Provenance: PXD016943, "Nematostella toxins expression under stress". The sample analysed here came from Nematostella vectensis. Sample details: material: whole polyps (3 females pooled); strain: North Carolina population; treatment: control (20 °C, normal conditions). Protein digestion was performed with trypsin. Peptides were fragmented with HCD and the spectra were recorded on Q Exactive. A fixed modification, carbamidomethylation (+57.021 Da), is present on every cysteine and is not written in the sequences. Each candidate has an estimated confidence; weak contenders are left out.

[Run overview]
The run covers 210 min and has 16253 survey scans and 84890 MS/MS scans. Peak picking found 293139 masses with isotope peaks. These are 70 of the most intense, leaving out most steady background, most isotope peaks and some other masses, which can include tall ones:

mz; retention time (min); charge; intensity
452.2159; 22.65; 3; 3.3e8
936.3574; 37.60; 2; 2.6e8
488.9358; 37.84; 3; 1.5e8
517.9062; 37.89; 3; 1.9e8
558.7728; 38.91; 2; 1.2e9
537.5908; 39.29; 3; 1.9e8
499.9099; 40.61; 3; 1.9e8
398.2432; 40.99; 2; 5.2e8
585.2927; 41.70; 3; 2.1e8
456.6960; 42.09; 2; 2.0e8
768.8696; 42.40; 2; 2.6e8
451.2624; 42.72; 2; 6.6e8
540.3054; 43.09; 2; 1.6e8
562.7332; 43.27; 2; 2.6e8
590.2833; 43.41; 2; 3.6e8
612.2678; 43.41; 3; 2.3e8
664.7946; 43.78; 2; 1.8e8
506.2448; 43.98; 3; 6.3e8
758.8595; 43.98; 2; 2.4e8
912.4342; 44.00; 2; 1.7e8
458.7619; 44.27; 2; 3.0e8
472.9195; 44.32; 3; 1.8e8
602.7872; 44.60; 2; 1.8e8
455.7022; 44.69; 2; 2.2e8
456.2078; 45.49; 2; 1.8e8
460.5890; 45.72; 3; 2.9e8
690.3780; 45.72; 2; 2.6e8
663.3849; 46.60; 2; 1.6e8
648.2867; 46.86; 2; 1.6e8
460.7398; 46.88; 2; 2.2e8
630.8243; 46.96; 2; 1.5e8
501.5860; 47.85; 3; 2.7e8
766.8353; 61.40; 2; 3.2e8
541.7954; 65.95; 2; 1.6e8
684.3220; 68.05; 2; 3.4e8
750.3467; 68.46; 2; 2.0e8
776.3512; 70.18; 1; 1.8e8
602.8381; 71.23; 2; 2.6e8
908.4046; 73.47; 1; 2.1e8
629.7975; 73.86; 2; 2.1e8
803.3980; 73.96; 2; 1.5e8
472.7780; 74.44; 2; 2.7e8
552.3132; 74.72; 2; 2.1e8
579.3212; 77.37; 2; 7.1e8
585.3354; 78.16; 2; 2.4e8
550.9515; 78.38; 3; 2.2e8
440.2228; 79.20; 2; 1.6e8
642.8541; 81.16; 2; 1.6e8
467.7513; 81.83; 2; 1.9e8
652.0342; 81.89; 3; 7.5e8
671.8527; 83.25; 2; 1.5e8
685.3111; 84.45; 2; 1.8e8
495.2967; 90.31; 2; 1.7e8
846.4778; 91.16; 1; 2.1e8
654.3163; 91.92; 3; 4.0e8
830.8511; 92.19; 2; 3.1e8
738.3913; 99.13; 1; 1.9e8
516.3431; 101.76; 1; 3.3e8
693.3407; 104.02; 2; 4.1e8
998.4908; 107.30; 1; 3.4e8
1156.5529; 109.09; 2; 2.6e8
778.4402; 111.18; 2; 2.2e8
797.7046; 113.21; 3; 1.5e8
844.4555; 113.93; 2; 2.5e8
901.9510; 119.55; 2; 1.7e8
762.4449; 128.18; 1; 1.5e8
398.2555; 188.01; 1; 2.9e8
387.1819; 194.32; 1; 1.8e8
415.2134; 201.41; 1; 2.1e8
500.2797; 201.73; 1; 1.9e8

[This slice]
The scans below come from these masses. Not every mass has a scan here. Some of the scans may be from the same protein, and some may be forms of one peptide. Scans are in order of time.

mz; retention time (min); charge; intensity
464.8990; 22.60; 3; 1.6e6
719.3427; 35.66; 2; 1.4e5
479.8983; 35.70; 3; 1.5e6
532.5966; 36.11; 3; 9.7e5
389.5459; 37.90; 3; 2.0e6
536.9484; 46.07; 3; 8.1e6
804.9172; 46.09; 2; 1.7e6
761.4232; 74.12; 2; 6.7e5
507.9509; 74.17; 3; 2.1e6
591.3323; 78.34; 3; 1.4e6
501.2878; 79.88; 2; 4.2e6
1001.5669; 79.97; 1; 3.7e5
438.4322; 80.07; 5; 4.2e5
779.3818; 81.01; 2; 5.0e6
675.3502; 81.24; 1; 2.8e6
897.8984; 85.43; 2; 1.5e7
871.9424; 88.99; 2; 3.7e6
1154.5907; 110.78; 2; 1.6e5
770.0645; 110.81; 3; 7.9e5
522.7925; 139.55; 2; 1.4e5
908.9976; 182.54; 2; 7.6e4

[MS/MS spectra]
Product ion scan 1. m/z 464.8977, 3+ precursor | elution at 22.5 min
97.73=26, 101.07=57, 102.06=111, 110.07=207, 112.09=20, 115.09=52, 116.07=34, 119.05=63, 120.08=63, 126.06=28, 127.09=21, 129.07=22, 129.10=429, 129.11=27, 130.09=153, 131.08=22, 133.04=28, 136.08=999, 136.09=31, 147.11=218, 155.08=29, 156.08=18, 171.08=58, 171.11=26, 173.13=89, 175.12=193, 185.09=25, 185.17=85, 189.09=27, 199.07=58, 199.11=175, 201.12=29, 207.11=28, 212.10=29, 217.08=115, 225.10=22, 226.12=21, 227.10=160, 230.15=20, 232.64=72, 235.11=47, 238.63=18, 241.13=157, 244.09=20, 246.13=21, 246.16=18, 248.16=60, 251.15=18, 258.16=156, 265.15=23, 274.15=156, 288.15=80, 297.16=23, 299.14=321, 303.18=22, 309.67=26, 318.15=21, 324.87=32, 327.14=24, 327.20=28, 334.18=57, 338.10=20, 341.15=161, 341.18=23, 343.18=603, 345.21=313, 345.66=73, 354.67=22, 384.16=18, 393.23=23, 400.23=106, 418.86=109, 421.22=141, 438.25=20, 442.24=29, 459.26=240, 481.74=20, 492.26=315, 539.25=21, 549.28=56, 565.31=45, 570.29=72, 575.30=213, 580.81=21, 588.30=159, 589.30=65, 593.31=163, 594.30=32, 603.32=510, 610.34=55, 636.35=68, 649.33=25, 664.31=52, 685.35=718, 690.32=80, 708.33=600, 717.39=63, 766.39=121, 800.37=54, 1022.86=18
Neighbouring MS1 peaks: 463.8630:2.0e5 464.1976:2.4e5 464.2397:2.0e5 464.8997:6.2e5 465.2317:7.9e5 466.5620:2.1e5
Putative IDs:
* TRYATDPENPTK (90%)
Matched peaks:
| m/z | ion |
|---|---|
| 102.06 | immonium E |
| 112.09 | immonium R-NH3 |
| 116.07 | y_2-NH3++ |
| 129.10 | y_1-H2O |
| 129.11 | immonium R |
| 130.09 | y_1-NH3 |
| 136.08 | immonium Y |
| 147.11 | y_1 |
| 171.11 | internal-PT-CO |
| 189.09 | internal-TD-CO |
| 199.07 | internal-TD-H2O |
| 199.11 | internal-PT |
| 207.11 | internal-YA-CO |
| 212.10 | internal-NP |
| 217.08 | internal-TD |
| 227.10 | internal-PE |
| 230.15 | y_2-H2O |
| 235.11 | internal-YA |
| 241.13 | b_2-NH3 |
| 244.09 | internal-EN |
| 248.16 | y_2 |
| 258.16 | b_2 |
| 288.15 | b_5-H2O++ |
| 297.16 | b_5++ |
| 327.20 | y_3-H2O |
| 334.18 | y_6-H2O++ |
| 341.15 | internal-PEN |
| 343.18 | y_6++ |
| 345.21 | y_3 |
| 345.66 | b_6-H2O++ |
| 354.67 | b_6++ |
| 393.23 | a_3 |
| 421.22 | b_3 |
| 442.24 | y_4-NH3 |
| 459.26 | y_4 |
| 492.26 | b_4 |
| 539.25 | internal-PENPT |
| 565.31 | a_5 |
| 570.29 | y_5-H2O |
| 575.30 | b_5-H2O |
| 588.30 | y_5 |
| 593.31 | b_5 |
| 685.35 | y_6 |
| 690.32 | b_6-H2O |
| 708.33 | b_6 |
| 800.37 | y_7 |

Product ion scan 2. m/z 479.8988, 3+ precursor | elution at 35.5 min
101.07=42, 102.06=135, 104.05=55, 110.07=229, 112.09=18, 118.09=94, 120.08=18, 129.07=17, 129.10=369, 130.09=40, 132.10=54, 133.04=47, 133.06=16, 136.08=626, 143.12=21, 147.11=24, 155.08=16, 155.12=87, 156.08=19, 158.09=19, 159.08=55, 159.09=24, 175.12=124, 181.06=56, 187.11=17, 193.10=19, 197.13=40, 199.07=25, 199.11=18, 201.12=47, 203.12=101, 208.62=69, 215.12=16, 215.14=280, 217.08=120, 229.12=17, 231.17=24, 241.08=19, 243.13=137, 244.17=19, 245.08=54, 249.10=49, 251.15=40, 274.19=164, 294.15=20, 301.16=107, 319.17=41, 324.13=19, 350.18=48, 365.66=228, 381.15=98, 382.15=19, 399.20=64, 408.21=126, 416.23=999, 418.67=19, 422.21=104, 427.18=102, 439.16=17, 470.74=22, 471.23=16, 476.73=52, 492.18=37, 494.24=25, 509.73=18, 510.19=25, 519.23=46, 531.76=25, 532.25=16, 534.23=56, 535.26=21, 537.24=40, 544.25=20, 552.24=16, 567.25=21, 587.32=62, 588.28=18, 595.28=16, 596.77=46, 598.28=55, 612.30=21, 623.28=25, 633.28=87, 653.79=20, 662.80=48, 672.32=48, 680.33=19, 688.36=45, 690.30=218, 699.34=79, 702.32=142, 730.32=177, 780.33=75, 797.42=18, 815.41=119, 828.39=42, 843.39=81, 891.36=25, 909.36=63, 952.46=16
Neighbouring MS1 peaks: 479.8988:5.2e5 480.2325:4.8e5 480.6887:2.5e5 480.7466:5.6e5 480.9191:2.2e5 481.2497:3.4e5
Putative IDs:
* LEDQHLNGDPGSR (99%)
Matched peaks:
| m/z | ion |
|---|---|
| 101.07 | immonium Q |
| 102.06 | immonium E |
| 110.07 | immonium H |
| 112.09 | immonium R-NH3 |
| 158.09 | y_1-NH3 |
| 175.12 | y_1 |
| 208.62 | y_4++ |
| 215.14 | a_2 |
| 243.13 | b_2 |
| 301.16 | y_3-H2O |
| 319.17 | y_3 |
| 381.15 | internal-DQH |
| 399.20 | y_4-NH3 |
| 408.21 | y_8++ |
| 416.23 | y_4 |
| 476.73 | y_9++ |
| 494.24 | internal-DQHL |
| 510.19 | internal-EDQH |
| 531.76 | y_10-H2O++ |
| 532.25 | y_10-NH3++ |
| 588.28 | y_6 |
| 598.28 | y_11++ |
| 623.28 | b_5 |
| 653.79 | y_12-H2O++ |
| 662.80 | y_12++ |
| 702.32 | y_7 |
| 815.41 | y_8 |
| 952.46 | y_9 |

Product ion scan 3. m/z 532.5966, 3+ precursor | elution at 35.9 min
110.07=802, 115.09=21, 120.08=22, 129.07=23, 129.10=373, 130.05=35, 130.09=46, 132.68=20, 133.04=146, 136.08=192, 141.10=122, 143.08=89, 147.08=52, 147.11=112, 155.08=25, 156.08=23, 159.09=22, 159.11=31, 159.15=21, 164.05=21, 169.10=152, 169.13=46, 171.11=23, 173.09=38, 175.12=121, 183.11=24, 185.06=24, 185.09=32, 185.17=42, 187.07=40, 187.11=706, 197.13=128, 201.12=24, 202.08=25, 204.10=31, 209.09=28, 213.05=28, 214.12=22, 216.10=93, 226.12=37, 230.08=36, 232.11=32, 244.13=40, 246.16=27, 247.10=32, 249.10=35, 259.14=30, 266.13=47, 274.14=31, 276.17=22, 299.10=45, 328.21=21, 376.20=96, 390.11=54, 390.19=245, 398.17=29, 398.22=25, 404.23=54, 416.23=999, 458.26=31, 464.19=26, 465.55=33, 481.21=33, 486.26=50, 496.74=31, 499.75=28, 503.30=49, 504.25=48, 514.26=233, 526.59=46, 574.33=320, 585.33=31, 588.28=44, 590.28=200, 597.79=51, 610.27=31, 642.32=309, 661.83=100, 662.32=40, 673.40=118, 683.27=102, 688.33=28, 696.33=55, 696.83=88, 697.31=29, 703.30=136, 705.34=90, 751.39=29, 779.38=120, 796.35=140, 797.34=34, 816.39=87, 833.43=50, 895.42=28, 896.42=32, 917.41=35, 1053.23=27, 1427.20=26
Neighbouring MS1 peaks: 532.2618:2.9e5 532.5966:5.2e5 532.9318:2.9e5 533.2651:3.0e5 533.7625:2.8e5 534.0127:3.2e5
Putative IDs:
* RLEDQHLN(+0.98)GDPGSR at M+1 (90%)
Matched peaks:
| m/z | ion |
|---|---|
| 110.07 | immonium H |
| 175.12 | y_1 |
| 390.19 | b_6++ |
| 398.22 | y_4-H2O |
| 416.23 | y_4 |
| 504.25 | b_8++ |
| 514.26 | b_4 |
| 526.59 | precursor-NH3+++ |
| 588.28 | y_6 |
| 590.28 | b_10++ |
| 642.32 | b_5 |
| 703.30 | y_7 |
| 751.39 | a_6 |
| 779.38 | b_6 |
| 816.39 | y_8 |

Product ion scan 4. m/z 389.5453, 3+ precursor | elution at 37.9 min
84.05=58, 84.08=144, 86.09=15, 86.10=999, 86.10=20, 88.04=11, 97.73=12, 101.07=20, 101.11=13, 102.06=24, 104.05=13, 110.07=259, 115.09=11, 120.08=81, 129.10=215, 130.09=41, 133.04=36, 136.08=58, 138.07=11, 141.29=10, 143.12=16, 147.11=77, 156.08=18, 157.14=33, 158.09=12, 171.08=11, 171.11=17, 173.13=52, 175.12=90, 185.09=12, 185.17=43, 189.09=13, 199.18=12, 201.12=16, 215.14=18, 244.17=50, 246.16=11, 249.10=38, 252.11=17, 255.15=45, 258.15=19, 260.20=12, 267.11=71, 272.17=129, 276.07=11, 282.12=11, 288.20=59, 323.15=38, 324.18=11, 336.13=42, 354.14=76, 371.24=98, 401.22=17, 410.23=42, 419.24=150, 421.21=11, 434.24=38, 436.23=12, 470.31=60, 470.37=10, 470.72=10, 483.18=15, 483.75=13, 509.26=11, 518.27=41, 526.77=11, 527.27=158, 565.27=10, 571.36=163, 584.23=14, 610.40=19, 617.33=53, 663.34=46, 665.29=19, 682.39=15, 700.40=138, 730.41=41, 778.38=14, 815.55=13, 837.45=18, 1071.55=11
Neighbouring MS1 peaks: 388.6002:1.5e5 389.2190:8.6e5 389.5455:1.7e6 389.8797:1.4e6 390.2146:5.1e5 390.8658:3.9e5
Putative IDs:
* LSEHETVVPR (99%)
Matched peaks:
| m/z | ion |
|---|---|
| 84.05 | immonium E-H2O |
| 86.10 | immonium L/I |
| 102.06 | immonium E |
| 110.07 | immonium H |
| 158.09 | y_1-NH3 |
| 173.13 | a_2 |
| 175.12 | y_1 |
| 201.12 | b_2 |
| 249.10 | internal-EH-H2O |
| 255.15 | y_2-NH3 |
| 267.11 | internal-EH |
| 272.17 | y_2 |
| 336.13 | internal-SEH-H2O |
| 354.14 | internal-SEH |
| 371.24 | y_3 |
| 410.23 | y_7-H2O++ |
| 419.24 | y_7++ |
| 470.31 | y_4 |
| 483.75 | y_8++ |
| 518.27 | y_9-H2O++ |
| 527.27 | y_9++ |
| 571.36 | y_5 |
| 682.39 | y_6-H2O |
| 700.40 | y_6 |
| 778.38 | b_7-H2O |
| 837.45 | y_7 |

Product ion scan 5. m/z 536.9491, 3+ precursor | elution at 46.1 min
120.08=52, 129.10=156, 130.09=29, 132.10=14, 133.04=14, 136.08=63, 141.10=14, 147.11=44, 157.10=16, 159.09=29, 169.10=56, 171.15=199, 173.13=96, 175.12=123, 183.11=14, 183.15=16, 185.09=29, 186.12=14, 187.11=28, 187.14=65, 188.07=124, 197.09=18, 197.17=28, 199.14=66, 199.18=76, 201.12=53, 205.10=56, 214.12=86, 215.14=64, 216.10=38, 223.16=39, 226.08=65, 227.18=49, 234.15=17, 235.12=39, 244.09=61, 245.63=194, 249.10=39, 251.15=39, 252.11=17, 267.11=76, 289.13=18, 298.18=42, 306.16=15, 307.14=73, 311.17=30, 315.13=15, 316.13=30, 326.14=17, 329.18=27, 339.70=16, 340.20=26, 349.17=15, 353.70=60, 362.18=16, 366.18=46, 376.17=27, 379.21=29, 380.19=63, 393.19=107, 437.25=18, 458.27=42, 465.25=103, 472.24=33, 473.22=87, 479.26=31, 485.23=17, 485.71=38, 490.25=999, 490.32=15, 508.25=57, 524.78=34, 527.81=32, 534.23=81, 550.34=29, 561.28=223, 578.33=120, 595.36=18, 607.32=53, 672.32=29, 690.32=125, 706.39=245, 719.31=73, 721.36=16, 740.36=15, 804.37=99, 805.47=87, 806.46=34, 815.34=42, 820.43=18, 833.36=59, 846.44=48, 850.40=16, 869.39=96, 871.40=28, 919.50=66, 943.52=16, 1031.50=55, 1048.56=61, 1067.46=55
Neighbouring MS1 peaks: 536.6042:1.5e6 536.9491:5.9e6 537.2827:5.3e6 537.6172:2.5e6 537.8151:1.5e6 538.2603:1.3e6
Putative IDs:
* VVEHIQVNEAPSMR (99%)
Matched peaks:
| m/z | ion |
|---|---|
| 141.10 | internal-AP-CO |
| 157.10 | internal-PS-CO |
| 169.10 | internal-AP |
| 171.15 | a_2 |
| 175.12 | y_1 |
| 185.09 | internal-PS |
| 186.12 | internal-VN-CO |
| 199.14 | b_2 |
| 214.12 | internal-VN |
| 216.10 | internal-NE-CO |
| 223.16 | internal-HI-CO |
| 226.08 | internal-NE-H2O |
| 244.09 | internal-NE |
| 245.63 | y_4++ |
| 249.10 | internal-EH-H2O |
| 251.15 | internal-HI |
| 267.11 | internal-EH |
| 289.13 | y_2-NH3 |
| 306.16 | y_2 |
| 315.13 | internal-NEA |
| 353.70 | b_6++ |
| 362.18 | internal-EHI-H2O |
| 366.18 | internal-VEH |
| 376.17 | y_3-NH3 |
| 379.21 | internal-HIQ |
| 380.19 | internal-EHI |
| 393.19 | y_3 |
| 437.25 | a_4 |
| 465.25 | b_4 |
| 472.24 | y_4-H2O |
| 473.22 | y_4-NH3 |
| 479.26 | internal-VEHI |
| 490.25 | y_4 |
| 508.25 | internal-EHIQ |
| 524.78 | b_9++ |
| 550.34 | a_5 |
| 561.28 | y_5 |
| 578.33 | b_5 |
| 672.32 | y_6-H2O |
| 690.32 | y_6 |
| 706.39 | b_6 |
| 804.37 | y_7 |
| 919.50 | b_8 |
| 1031.50 | y_9 |
| 1048.56 | b_9 |

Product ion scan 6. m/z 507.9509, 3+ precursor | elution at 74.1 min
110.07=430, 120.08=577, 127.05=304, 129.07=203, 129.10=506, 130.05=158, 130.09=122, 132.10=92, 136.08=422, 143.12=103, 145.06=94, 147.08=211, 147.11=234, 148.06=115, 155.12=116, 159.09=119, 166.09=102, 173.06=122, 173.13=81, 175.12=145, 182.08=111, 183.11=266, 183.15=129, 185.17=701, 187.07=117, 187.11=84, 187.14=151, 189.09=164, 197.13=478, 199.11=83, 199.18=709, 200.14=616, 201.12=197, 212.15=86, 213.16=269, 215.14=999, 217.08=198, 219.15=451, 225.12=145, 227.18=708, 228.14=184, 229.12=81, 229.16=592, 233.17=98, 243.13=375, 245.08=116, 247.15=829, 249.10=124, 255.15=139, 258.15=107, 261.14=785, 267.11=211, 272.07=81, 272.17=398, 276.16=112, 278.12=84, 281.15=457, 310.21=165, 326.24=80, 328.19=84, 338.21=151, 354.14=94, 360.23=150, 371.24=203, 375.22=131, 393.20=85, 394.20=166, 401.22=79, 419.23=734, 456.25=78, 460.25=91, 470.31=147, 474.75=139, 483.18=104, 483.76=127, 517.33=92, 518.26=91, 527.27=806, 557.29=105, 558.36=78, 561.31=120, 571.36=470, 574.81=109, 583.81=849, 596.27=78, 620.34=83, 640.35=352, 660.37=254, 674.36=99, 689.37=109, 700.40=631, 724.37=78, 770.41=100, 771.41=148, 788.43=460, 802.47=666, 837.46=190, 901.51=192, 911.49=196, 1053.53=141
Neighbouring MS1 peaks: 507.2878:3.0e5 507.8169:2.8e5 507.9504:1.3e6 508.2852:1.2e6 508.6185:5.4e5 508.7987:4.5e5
Relative to scan 4, the neutral mass is about 355.22 Da heavier. The peaks in common include scan 4's y_3, y_4, y_5, y_6, y_7, y_7++, y_8++ and y_9++.
Putative IDs:
* ELILSEHETVVPR (99%)
Matched peaks:
| m/z | ion |
|---|---|
| 110.07 | immonium H |
| 175.12 | y_1 |
| 215.14 | a_2 |
| 225.12 | b_2-H2O |
| 243.13 | b_2 |
| 255.15 | y_2-NH3 |
| 272.17 | y_2 |
| 338.21 | b_3-H2O |
| 354.14 | internal-SEH |
| 371.24 | y_3 |
| 419.23 | y_7++ |
| 470.31 | y_4 |
| 474.75 | y_8-H2O++ |
| 483.18 | internal-SEHE |
| 483.76 | y_8++ |
| 518.26 | y_9-H2O++ |
| 527.27 | y_9++ |
| 571.36 | y_5 |
| 574.81 | y_10-H2O++ |
| 583.81 | y_10++ |
| 640.35 | y_11++ |
| 674.36 | b_12++ |
| 700.40 | y_6 |
| 837.46 | y_7 |
| 1053.53 | y_9 |

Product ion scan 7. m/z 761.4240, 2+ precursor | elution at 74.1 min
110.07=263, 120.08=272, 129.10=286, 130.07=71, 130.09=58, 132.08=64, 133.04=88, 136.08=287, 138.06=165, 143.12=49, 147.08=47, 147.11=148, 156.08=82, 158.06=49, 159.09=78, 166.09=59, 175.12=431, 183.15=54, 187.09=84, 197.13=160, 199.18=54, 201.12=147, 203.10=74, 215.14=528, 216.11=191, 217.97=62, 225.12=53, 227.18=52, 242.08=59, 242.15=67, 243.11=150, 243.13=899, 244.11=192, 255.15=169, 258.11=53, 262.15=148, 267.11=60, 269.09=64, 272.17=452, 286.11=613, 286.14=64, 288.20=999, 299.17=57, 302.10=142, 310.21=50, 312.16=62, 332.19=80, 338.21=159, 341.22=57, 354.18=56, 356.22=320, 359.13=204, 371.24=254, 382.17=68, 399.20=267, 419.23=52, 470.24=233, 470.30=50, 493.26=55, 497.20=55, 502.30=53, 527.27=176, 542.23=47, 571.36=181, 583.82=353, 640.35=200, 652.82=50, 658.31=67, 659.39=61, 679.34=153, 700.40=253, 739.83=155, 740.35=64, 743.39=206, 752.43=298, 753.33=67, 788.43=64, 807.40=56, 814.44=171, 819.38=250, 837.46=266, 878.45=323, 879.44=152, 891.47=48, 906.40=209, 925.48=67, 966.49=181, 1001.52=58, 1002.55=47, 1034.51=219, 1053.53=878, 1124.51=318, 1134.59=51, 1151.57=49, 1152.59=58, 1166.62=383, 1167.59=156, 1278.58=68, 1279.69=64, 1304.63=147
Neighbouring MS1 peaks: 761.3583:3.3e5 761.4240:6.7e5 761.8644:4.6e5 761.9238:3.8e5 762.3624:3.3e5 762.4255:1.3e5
The same neutral mass as scan 6, at another charge and at about the same time. The peaks in common include that scan's y_5, y_6, y_7, y_7++, y_9, y_9++, y_10++ and y_11++.
Putative IDs:
* ELILSEHETVVPR (99%)
Matched peaks:
| m/z | ion |
|---|---|
| 110.07 | immonium H |
| 175.12 | y_1 |
| 197.13 | internal-VP |
| 199.18 | internal-LI-CO |
| 201.12 | internal-LS |
| 215.14 | a_2 |
| 225.12 | b_2-H2O |
| 227.18 | internal-LI |
| 243.13 | b_2 |
| 255.15 | y_2-NH3 |
| 267.11 | internal-EH |
| 272.17 | y_2 |
| 338.21 | b_3-H2O |
| 356.22 | b_3 |
| 371.24 | y_3 |
| 419.23 | y_7++ |
| 470.30 | y_4 |
| 497.20 | internal-EHET |
| 527.27 | y_9++ |
| 571.36 | y_5 |
| 583.82 | y_10++ |
| 640.35 | y_11++ |
| 700.40 | y_6 |
| 752.43 | precursor-H2O++ |
| 837.46 | y_7 |
| 966.49 | y_8 |
| 1034.51 | b_9-H2O |
| 1053.53 | y_9 |
| 1166.62 | y_10 |
| 1279.69 | y_11 |

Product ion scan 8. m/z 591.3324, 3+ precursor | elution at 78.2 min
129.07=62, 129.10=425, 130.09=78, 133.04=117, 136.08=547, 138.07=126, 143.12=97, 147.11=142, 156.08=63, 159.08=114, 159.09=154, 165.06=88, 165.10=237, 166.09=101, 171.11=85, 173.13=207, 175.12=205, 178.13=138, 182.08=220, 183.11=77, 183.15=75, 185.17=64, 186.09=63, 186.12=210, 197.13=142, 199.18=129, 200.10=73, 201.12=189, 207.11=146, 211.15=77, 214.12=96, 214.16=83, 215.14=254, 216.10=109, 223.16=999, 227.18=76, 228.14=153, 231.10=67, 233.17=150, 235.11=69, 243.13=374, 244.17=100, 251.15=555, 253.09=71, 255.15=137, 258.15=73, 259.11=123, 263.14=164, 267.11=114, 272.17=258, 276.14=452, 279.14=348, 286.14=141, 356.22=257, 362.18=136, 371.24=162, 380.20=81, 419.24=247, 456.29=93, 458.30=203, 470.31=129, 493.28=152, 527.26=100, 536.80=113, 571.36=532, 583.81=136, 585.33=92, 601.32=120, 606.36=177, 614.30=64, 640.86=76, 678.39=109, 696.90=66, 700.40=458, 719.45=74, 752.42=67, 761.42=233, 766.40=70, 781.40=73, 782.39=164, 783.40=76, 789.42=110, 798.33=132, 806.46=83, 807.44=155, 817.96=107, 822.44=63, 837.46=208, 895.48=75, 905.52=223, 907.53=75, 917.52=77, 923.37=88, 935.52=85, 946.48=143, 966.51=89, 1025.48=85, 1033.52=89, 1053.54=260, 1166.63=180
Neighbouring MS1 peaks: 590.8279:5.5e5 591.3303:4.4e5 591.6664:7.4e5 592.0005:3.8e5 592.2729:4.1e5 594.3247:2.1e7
Relative to scan 7, this peptide measures about 250.14 Da heavier. The peaks in common include scan 7's y_5, y_6, y_7, y_7++, y_8, y_9, y_10 and y_10++. Moved by the same mass: that scan's b_2 to 493.28 (b_4 here), b_3 to 606.36 (b_5 here).
Putative IDs:
* HIELILSEHETVVPR (99%)
Matched peaks:
| m/z | ion |
|---|---|
| 173.13 | internal-LS-CO |
| 175.12 | y_1 |
| 183.11 | internal-LS-H2O |
| 186.12 | y_3++ |
| 197.13 | internal-VP |
| 199.18 | internal-LI-CO |
| 201.12 | internal-LS |
| 215.14 | internal-IE-CO |
| 223.16 | a_2 |
| 227.18 | internal-LI |
| 231.10 | internal-ET |
| 243.13 | internal-IE |
| 251.15 | b_2 |
| 255.15 | y_2-NH3 |
| 267.11 | internal-EH |
| 272.17 | y_2 |
| 356.22 | internal-IEL |
| 362.18 | b_3-H2O |
| 371.24 | y_3 |
| 380.20 | b_3 |
| 419.24 | y_7++ |
| 470.31 | y_4 |
| 493.28 | b_4 |
| 536.80 | b_9++ |
| 571.36 | y_5 |
| 583.81 | y_10++ |
| 585.33 | precursor-H2O+++ |
| 601.32 | b_10++ |
| 606.36 | b_5 |
| 696.90 | y_12++ |
| 700.40 | y_6 |
| 719.45 | b_6 |
| 752.42 | y_13-H2O++ |
| 761.42 | y_13++ |
| 817.96 | y_14++ |
| 837.46 | y_7 |
| 907.53 | a_8 |
| 917.52 | b_8-H2O |
| 935.52 | b_8 |
| 966.51 | y_8 |
| 1053.54 | y_9 |
| 1166.63 | y_10 |

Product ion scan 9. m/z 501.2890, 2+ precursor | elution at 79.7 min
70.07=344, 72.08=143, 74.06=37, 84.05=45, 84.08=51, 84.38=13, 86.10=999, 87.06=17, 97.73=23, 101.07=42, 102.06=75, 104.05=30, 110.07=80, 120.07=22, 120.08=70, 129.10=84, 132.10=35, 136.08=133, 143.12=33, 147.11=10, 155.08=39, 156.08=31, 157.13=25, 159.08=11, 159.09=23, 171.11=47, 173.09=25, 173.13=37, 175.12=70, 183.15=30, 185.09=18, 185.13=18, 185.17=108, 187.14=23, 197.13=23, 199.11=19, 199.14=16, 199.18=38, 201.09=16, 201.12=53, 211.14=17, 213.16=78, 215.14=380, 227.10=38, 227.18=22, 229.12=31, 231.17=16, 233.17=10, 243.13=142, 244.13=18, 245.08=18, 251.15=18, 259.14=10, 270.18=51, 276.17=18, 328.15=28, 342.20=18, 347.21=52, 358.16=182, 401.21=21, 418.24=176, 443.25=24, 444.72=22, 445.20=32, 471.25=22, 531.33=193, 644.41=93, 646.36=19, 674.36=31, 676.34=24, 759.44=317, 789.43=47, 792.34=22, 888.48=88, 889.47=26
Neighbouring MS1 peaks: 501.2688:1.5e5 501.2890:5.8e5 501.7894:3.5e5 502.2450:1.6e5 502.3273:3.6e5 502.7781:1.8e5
Putative IDs:
* LEDLLAATR (99%)
Matched peaks:
| m/z | ion |
|---|---|
| 74.06 | immonium T |
| 84.05 | immonium E-H2O |
| 86.10 | immonium L/I |
| 102.06 | immonium E |
| 155.08 | internal-AT-H2O |
| 157.13 | internal-LA-CO |
| 173.09 | internal-AT |
| 175.12 | y_1 |
| 185.13 | internal-LA |
| 199.18 | internal-LL-CO |
| 201.12 | internal-DL-CO |
| 215.14 | a_2 |
| 227.18 | internal-LL |
| 229.12 | internal-DL |
| 243.13 | b_2 |
| 245.08 | internal-ED |
| 259.14 | y_2-NH3 |
| 276.17 | y_2 |
| 342.20 | internal-DLL |
| 347.21 | y_3 |
| 358.16 | b_3 |
| 401.21 | y_4-NH3 |
| 418.24 | y_4 |
| 443.25 | a_4 |
| 471.25 | b_4 |
| 531.33 | y_5 |
| 644.41 | y_6 |
| 759.44 | y_7 |
| 888.48 | y_8 |

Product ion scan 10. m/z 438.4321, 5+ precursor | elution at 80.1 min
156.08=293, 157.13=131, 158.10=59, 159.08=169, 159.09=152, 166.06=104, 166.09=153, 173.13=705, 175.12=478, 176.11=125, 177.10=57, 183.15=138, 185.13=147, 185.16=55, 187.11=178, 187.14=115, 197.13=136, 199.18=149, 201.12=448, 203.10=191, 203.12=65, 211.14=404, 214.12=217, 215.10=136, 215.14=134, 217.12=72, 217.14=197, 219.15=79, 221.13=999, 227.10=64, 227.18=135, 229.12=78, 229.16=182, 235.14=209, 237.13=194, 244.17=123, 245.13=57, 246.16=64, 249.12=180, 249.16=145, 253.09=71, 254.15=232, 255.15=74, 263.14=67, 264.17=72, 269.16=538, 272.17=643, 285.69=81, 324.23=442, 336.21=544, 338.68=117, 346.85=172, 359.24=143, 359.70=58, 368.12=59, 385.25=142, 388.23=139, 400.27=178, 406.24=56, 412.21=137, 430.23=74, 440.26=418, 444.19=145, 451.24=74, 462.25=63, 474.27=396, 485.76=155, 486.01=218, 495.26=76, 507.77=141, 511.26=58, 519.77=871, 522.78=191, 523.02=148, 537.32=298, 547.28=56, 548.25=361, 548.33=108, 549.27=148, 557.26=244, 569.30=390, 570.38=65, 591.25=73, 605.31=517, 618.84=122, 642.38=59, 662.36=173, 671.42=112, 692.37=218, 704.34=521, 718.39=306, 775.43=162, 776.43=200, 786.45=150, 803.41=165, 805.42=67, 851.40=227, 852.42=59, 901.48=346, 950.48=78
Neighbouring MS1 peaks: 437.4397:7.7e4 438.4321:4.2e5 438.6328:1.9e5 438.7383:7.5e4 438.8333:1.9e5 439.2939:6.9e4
Putative IDs:
* TFGRDDLFVVHDDTGLKPR (99%)
Matched peaks:
| m/z | ion |
|---|---|
| 175.12 | y_1 |
| 221.13 | a_2 |
| 249.12 | b_2 |
| 255.15 | y_2-NH3 |
| 272.17 | y_2 |
| 285.69 | y_5++ |
| 336.21 | y_6++ |
| 346.85 | y_9+++ |
| 368.12 | internal-HDD |
| 400.27 | y_3 |
| 444.19 | internal-GRDD |
| 451.24 | y_8++ |
| 462.25 | b_4 |
| 511.26 | y_9-NH3++ |
| 519.77 | y_9++ |
| 569.30 | y_10++ |
| 570.38 | y_5 |
| 618.84 | y_11++ |
| 671.42 | y_6 |
| 692.37 | y_12++ |
| 786.45 | y_7 |
| 901.48 | y_8 |
| 950.48 | b_17-NH3++ |

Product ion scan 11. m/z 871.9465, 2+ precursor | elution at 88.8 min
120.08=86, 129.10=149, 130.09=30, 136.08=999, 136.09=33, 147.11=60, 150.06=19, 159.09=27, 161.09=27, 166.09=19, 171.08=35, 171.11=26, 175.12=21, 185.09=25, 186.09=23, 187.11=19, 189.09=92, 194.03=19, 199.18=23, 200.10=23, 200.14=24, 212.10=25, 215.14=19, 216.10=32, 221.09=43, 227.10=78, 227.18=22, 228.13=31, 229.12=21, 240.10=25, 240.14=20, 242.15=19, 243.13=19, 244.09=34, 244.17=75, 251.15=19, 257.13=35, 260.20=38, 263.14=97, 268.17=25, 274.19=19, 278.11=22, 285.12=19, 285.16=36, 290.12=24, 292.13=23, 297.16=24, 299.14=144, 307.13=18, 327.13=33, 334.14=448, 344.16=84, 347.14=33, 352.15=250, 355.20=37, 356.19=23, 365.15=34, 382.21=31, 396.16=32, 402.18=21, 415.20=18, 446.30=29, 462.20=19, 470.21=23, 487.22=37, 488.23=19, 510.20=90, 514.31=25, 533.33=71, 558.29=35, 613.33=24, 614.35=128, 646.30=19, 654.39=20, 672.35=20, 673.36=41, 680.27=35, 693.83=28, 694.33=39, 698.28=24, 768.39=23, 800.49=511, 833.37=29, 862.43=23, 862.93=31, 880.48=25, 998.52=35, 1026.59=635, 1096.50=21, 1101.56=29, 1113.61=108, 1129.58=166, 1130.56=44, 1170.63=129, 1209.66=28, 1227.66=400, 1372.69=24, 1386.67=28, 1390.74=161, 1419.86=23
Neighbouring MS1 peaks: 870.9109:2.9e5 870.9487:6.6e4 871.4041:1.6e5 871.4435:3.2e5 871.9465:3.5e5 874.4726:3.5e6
Putative IDs:
* TSYYGGSPEPGLSSVIK at M+1 (99%)
Matched peaks:
| m/z | ion |
|---|---|
| 129.10 | y_1-H2O |
| 130.09 | y_1-NH3 |
| 136.08 | immonium Y |
| 147.11 | y_1 |
| 161.09 | a_2 |
| 171.08 | b_2-H2O |
| 171.11 | internal-GL |
| 185.09 | internal-SP |
| 187.11 | internal-SV |
| 189.09 | b_2 |
| 221.09 | internal-YG |
| 227.10 | internal-PE |
| 260.20 | y_2 |
| 268.17 | internal-PGL |
| 278.11 | internal-YGG |
| 299.14 | internal-YY-CO |
| 327.13 | internal-YY |
| 334.14 | b_3-H2O |
| 352.15 | b_3 |
| 355.20 | internal-PGLS |
| 365.15 | internal-YGGS |
| 446.30 | y_4 |
| 533.33 | y_5 |
| 698.28 | b_7-H2O |
| 768.39 | y_15-H2O++ |
| 800.49 | y_8 |
| 862.43 | precursor-H2O++ |
| 862.93 | precursor-NH3++ |
| 1026.59 | y_10 |
| 1113.61 | y_11 |
| 1170.63 | y_12 |
| 1209.66 | y_13-H2O |
| 1227.66 | y_13 |
| 1372.69 | y_14-H2O |

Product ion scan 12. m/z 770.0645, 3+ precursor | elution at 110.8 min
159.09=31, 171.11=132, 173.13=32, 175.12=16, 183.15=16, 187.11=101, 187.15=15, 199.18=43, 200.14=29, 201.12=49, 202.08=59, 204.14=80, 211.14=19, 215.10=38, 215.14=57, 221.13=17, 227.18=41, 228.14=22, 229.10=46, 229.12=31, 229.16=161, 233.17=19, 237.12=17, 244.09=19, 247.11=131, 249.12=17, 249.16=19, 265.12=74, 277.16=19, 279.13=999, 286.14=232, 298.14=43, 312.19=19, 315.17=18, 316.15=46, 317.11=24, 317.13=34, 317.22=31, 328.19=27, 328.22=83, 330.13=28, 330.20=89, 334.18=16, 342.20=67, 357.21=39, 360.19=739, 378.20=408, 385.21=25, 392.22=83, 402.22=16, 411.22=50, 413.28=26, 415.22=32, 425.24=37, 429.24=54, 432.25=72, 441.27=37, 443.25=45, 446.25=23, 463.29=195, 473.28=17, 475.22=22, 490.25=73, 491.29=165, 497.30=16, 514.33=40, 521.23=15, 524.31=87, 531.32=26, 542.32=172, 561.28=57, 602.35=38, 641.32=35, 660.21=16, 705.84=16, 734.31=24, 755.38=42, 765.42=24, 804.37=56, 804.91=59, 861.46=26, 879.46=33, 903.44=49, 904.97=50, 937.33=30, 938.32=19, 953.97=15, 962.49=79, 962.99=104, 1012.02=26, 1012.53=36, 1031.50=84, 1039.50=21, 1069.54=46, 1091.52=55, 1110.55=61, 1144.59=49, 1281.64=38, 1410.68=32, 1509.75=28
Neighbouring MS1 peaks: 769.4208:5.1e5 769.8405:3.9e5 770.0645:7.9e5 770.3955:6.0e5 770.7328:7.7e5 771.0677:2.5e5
Against scan 5, the neutral mass is about 699.35 Da heavier. The peaks in common include scan 5's y_1, y_4, y_5, y_7 and y_9.
Putative IDs:
* GLDVDSLVVEHIQVNEAPSMR (99%)
Matched peaks:
| m/z | ion |
|---|---|
| 171.11 | b_2 |
| 175.12 | y_1 |
| 286.14 | b_3 |
| 357.21 | a_4 |
| 385.21 | b_4 |
| 490.25 | y_4 |
| 561.28 | y_5 |
| 641.32 | y_11++ |
| 705.84 | y_12++ |
| 755.38 | y_13++ |
| 804.37 | y_7 |
| 804.91 | y_14++ |
| 861.46 | y_15++ |
| 903.44 | y_8 |
| 904.97 | y_16++ |
| 953.97 | y_17-NH3++ |
| 962.49 | y_17++ |
| 962.99 | y_17++ 13C |
| 1012.02 | y_18++ |
| 1012.53 | y_18++ 13C |
| 1031.50 | y_9 |
| 1069.54 | y_19++ |
| 1144.59 | y_10 |
| 1281.64 | y_11 |
| 1410.68 | y_12 |
| 1509.75 | y_13 |

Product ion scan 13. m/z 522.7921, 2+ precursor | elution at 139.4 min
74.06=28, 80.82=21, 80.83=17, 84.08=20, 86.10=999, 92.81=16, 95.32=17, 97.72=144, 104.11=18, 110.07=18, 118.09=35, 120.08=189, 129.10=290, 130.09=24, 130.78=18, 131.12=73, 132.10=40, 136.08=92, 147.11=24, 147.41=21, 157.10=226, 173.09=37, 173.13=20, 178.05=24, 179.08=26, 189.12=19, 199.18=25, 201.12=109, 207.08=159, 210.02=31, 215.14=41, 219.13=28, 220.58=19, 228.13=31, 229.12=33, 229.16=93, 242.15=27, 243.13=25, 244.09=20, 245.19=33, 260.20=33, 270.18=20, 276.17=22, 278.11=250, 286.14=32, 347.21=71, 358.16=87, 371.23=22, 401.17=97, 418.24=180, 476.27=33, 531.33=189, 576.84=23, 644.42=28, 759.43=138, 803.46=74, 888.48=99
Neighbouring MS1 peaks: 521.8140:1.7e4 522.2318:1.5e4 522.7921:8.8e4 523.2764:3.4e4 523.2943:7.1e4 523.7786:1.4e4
Compared with scan 9, the neutral mass is about 43.01 Da heavier. Shared peaks include scan 9's y_2, y_3, y_4, y_5, y_6, y_7 and y_8. Shifted by that mass: scan 9's b_2 to 286.14, b_3 to 401.17.
Putative IDs:
* (+43.01)-LEDLLAATR (90%)
Matched peaks:
| m/z | ion |
|---|---|
| 74.06 | immonium T |
| 86.10 | immonium L/I |
| 129.10 | a_1 |
| 157.10 | b_1 |
| 173.09 | internal-AT |
| 201.12 | internal-DL-CO |
| 229.12 | internal-DL |
| 276.17 | y_2 |
| 286.14 | b_2 |
| 347.21 | y_3 |
| 358.16 | internal-EDL |
| 401.17 | b_3 |
| 418.24 | y_4 |
| 531.33 | y_5 |
| 644.42 | y_6 |
| 759.43 | y_7 |
| 888.48 | y_8 |

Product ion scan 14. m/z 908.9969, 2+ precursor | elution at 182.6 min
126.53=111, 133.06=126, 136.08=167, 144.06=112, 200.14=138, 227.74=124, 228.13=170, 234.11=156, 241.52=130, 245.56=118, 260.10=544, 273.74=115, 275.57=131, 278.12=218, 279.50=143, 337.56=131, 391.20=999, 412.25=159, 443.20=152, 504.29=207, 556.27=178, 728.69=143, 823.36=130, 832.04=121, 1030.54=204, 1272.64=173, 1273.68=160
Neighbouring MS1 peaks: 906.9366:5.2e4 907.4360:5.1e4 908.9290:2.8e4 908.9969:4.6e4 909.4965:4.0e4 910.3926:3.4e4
Putative IDs: no peptide assigned

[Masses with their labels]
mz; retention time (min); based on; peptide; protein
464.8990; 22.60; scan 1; TRYATDPENPTK; Large ribosomal subunit protein uL22 (A7RSF0)
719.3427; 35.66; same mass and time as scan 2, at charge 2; LEDQHLNGDPGSR; Uncharacterized protein (A7S1K8)
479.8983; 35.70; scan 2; LEDQHLNGDPGSR; Uncharacterized protein (A7S1K8)
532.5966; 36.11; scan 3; RLEDQHLN(+0.98)GDPGSR at M+1; Uncharacterized protein (A7S1K8)
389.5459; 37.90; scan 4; LSEHETVVPR; Large ribosomal subunit protein uL22 (A7RSF0)
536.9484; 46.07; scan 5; VVEHIQVNEAPSMR; Large ribosomal subunit protein uL22 (A7RSF0)
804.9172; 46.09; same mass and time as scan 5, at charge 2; VVEHIQVNEAPSMR; Large ribosomal subunit protein uL22 (A7RSF0)
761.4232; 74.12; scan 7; ELILSEHETVVPR; Large ribosomal subunit protein uL22 (A7RSF0)
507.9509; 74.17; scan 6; ELILSEHETVVPR; Large ribosomal subunit protein uL22 (A7RSF0)
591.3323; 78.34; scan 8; HIELILSEHETVVPR; Large ribosomal subunit protein uL22 (A7RSF0)
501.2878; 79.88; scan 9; LEDLLAATR; Uncharacterized protein (A7S1K8)
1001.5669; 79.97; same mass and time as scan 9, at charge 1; LEDLLAATR; Uncharacterized protein (A7S1K8)
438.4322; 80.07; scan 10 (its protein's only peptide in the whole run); TFGRDDLFVVHDDTGLKPR; Agmatine deiminase (A7S1C5) (rests on one peptide)
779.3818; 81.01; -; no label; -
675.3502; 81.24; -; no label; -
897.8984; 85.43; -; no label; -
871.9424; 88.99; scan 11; TSYYGGSPEPGLSSVIK at M+1; Uncharacterized protein (A7S1K8)
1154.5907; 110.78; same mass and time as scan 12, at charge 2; GLDVDSLVVEHIQVNEAPSMR; Large ribosomal subunit protein uL22 (A7RSF0)
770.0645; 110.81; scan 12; GLDVDSLVVEHIQVNEAPSMR; Large ribosomal subunit protein uL22 (A7RSF0)
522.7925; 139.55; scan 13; (+43.01)-LEDLLAATR; Uncharacterized protein (A7S1K8)
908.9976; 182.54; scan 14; no label; -

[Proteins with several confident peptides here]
- Scans 1, 4, 5, 6, 7, 8 and 12: 6 peptides of Large ribosomal subunit protein uL22 (NEMVEDRAFT_v1g162224, A7RSF0). These scans cover residues 2-13, 108-128 and 147-161 of its 185 residues.
- Scans 2, 3, 9, 11 and 13: 4 peptides of Uncharacterized protein (NEMVEDRAFT_v1g232574, A7S1K8). These scans cover residues 8-38 and 80-88 of its 136 residues.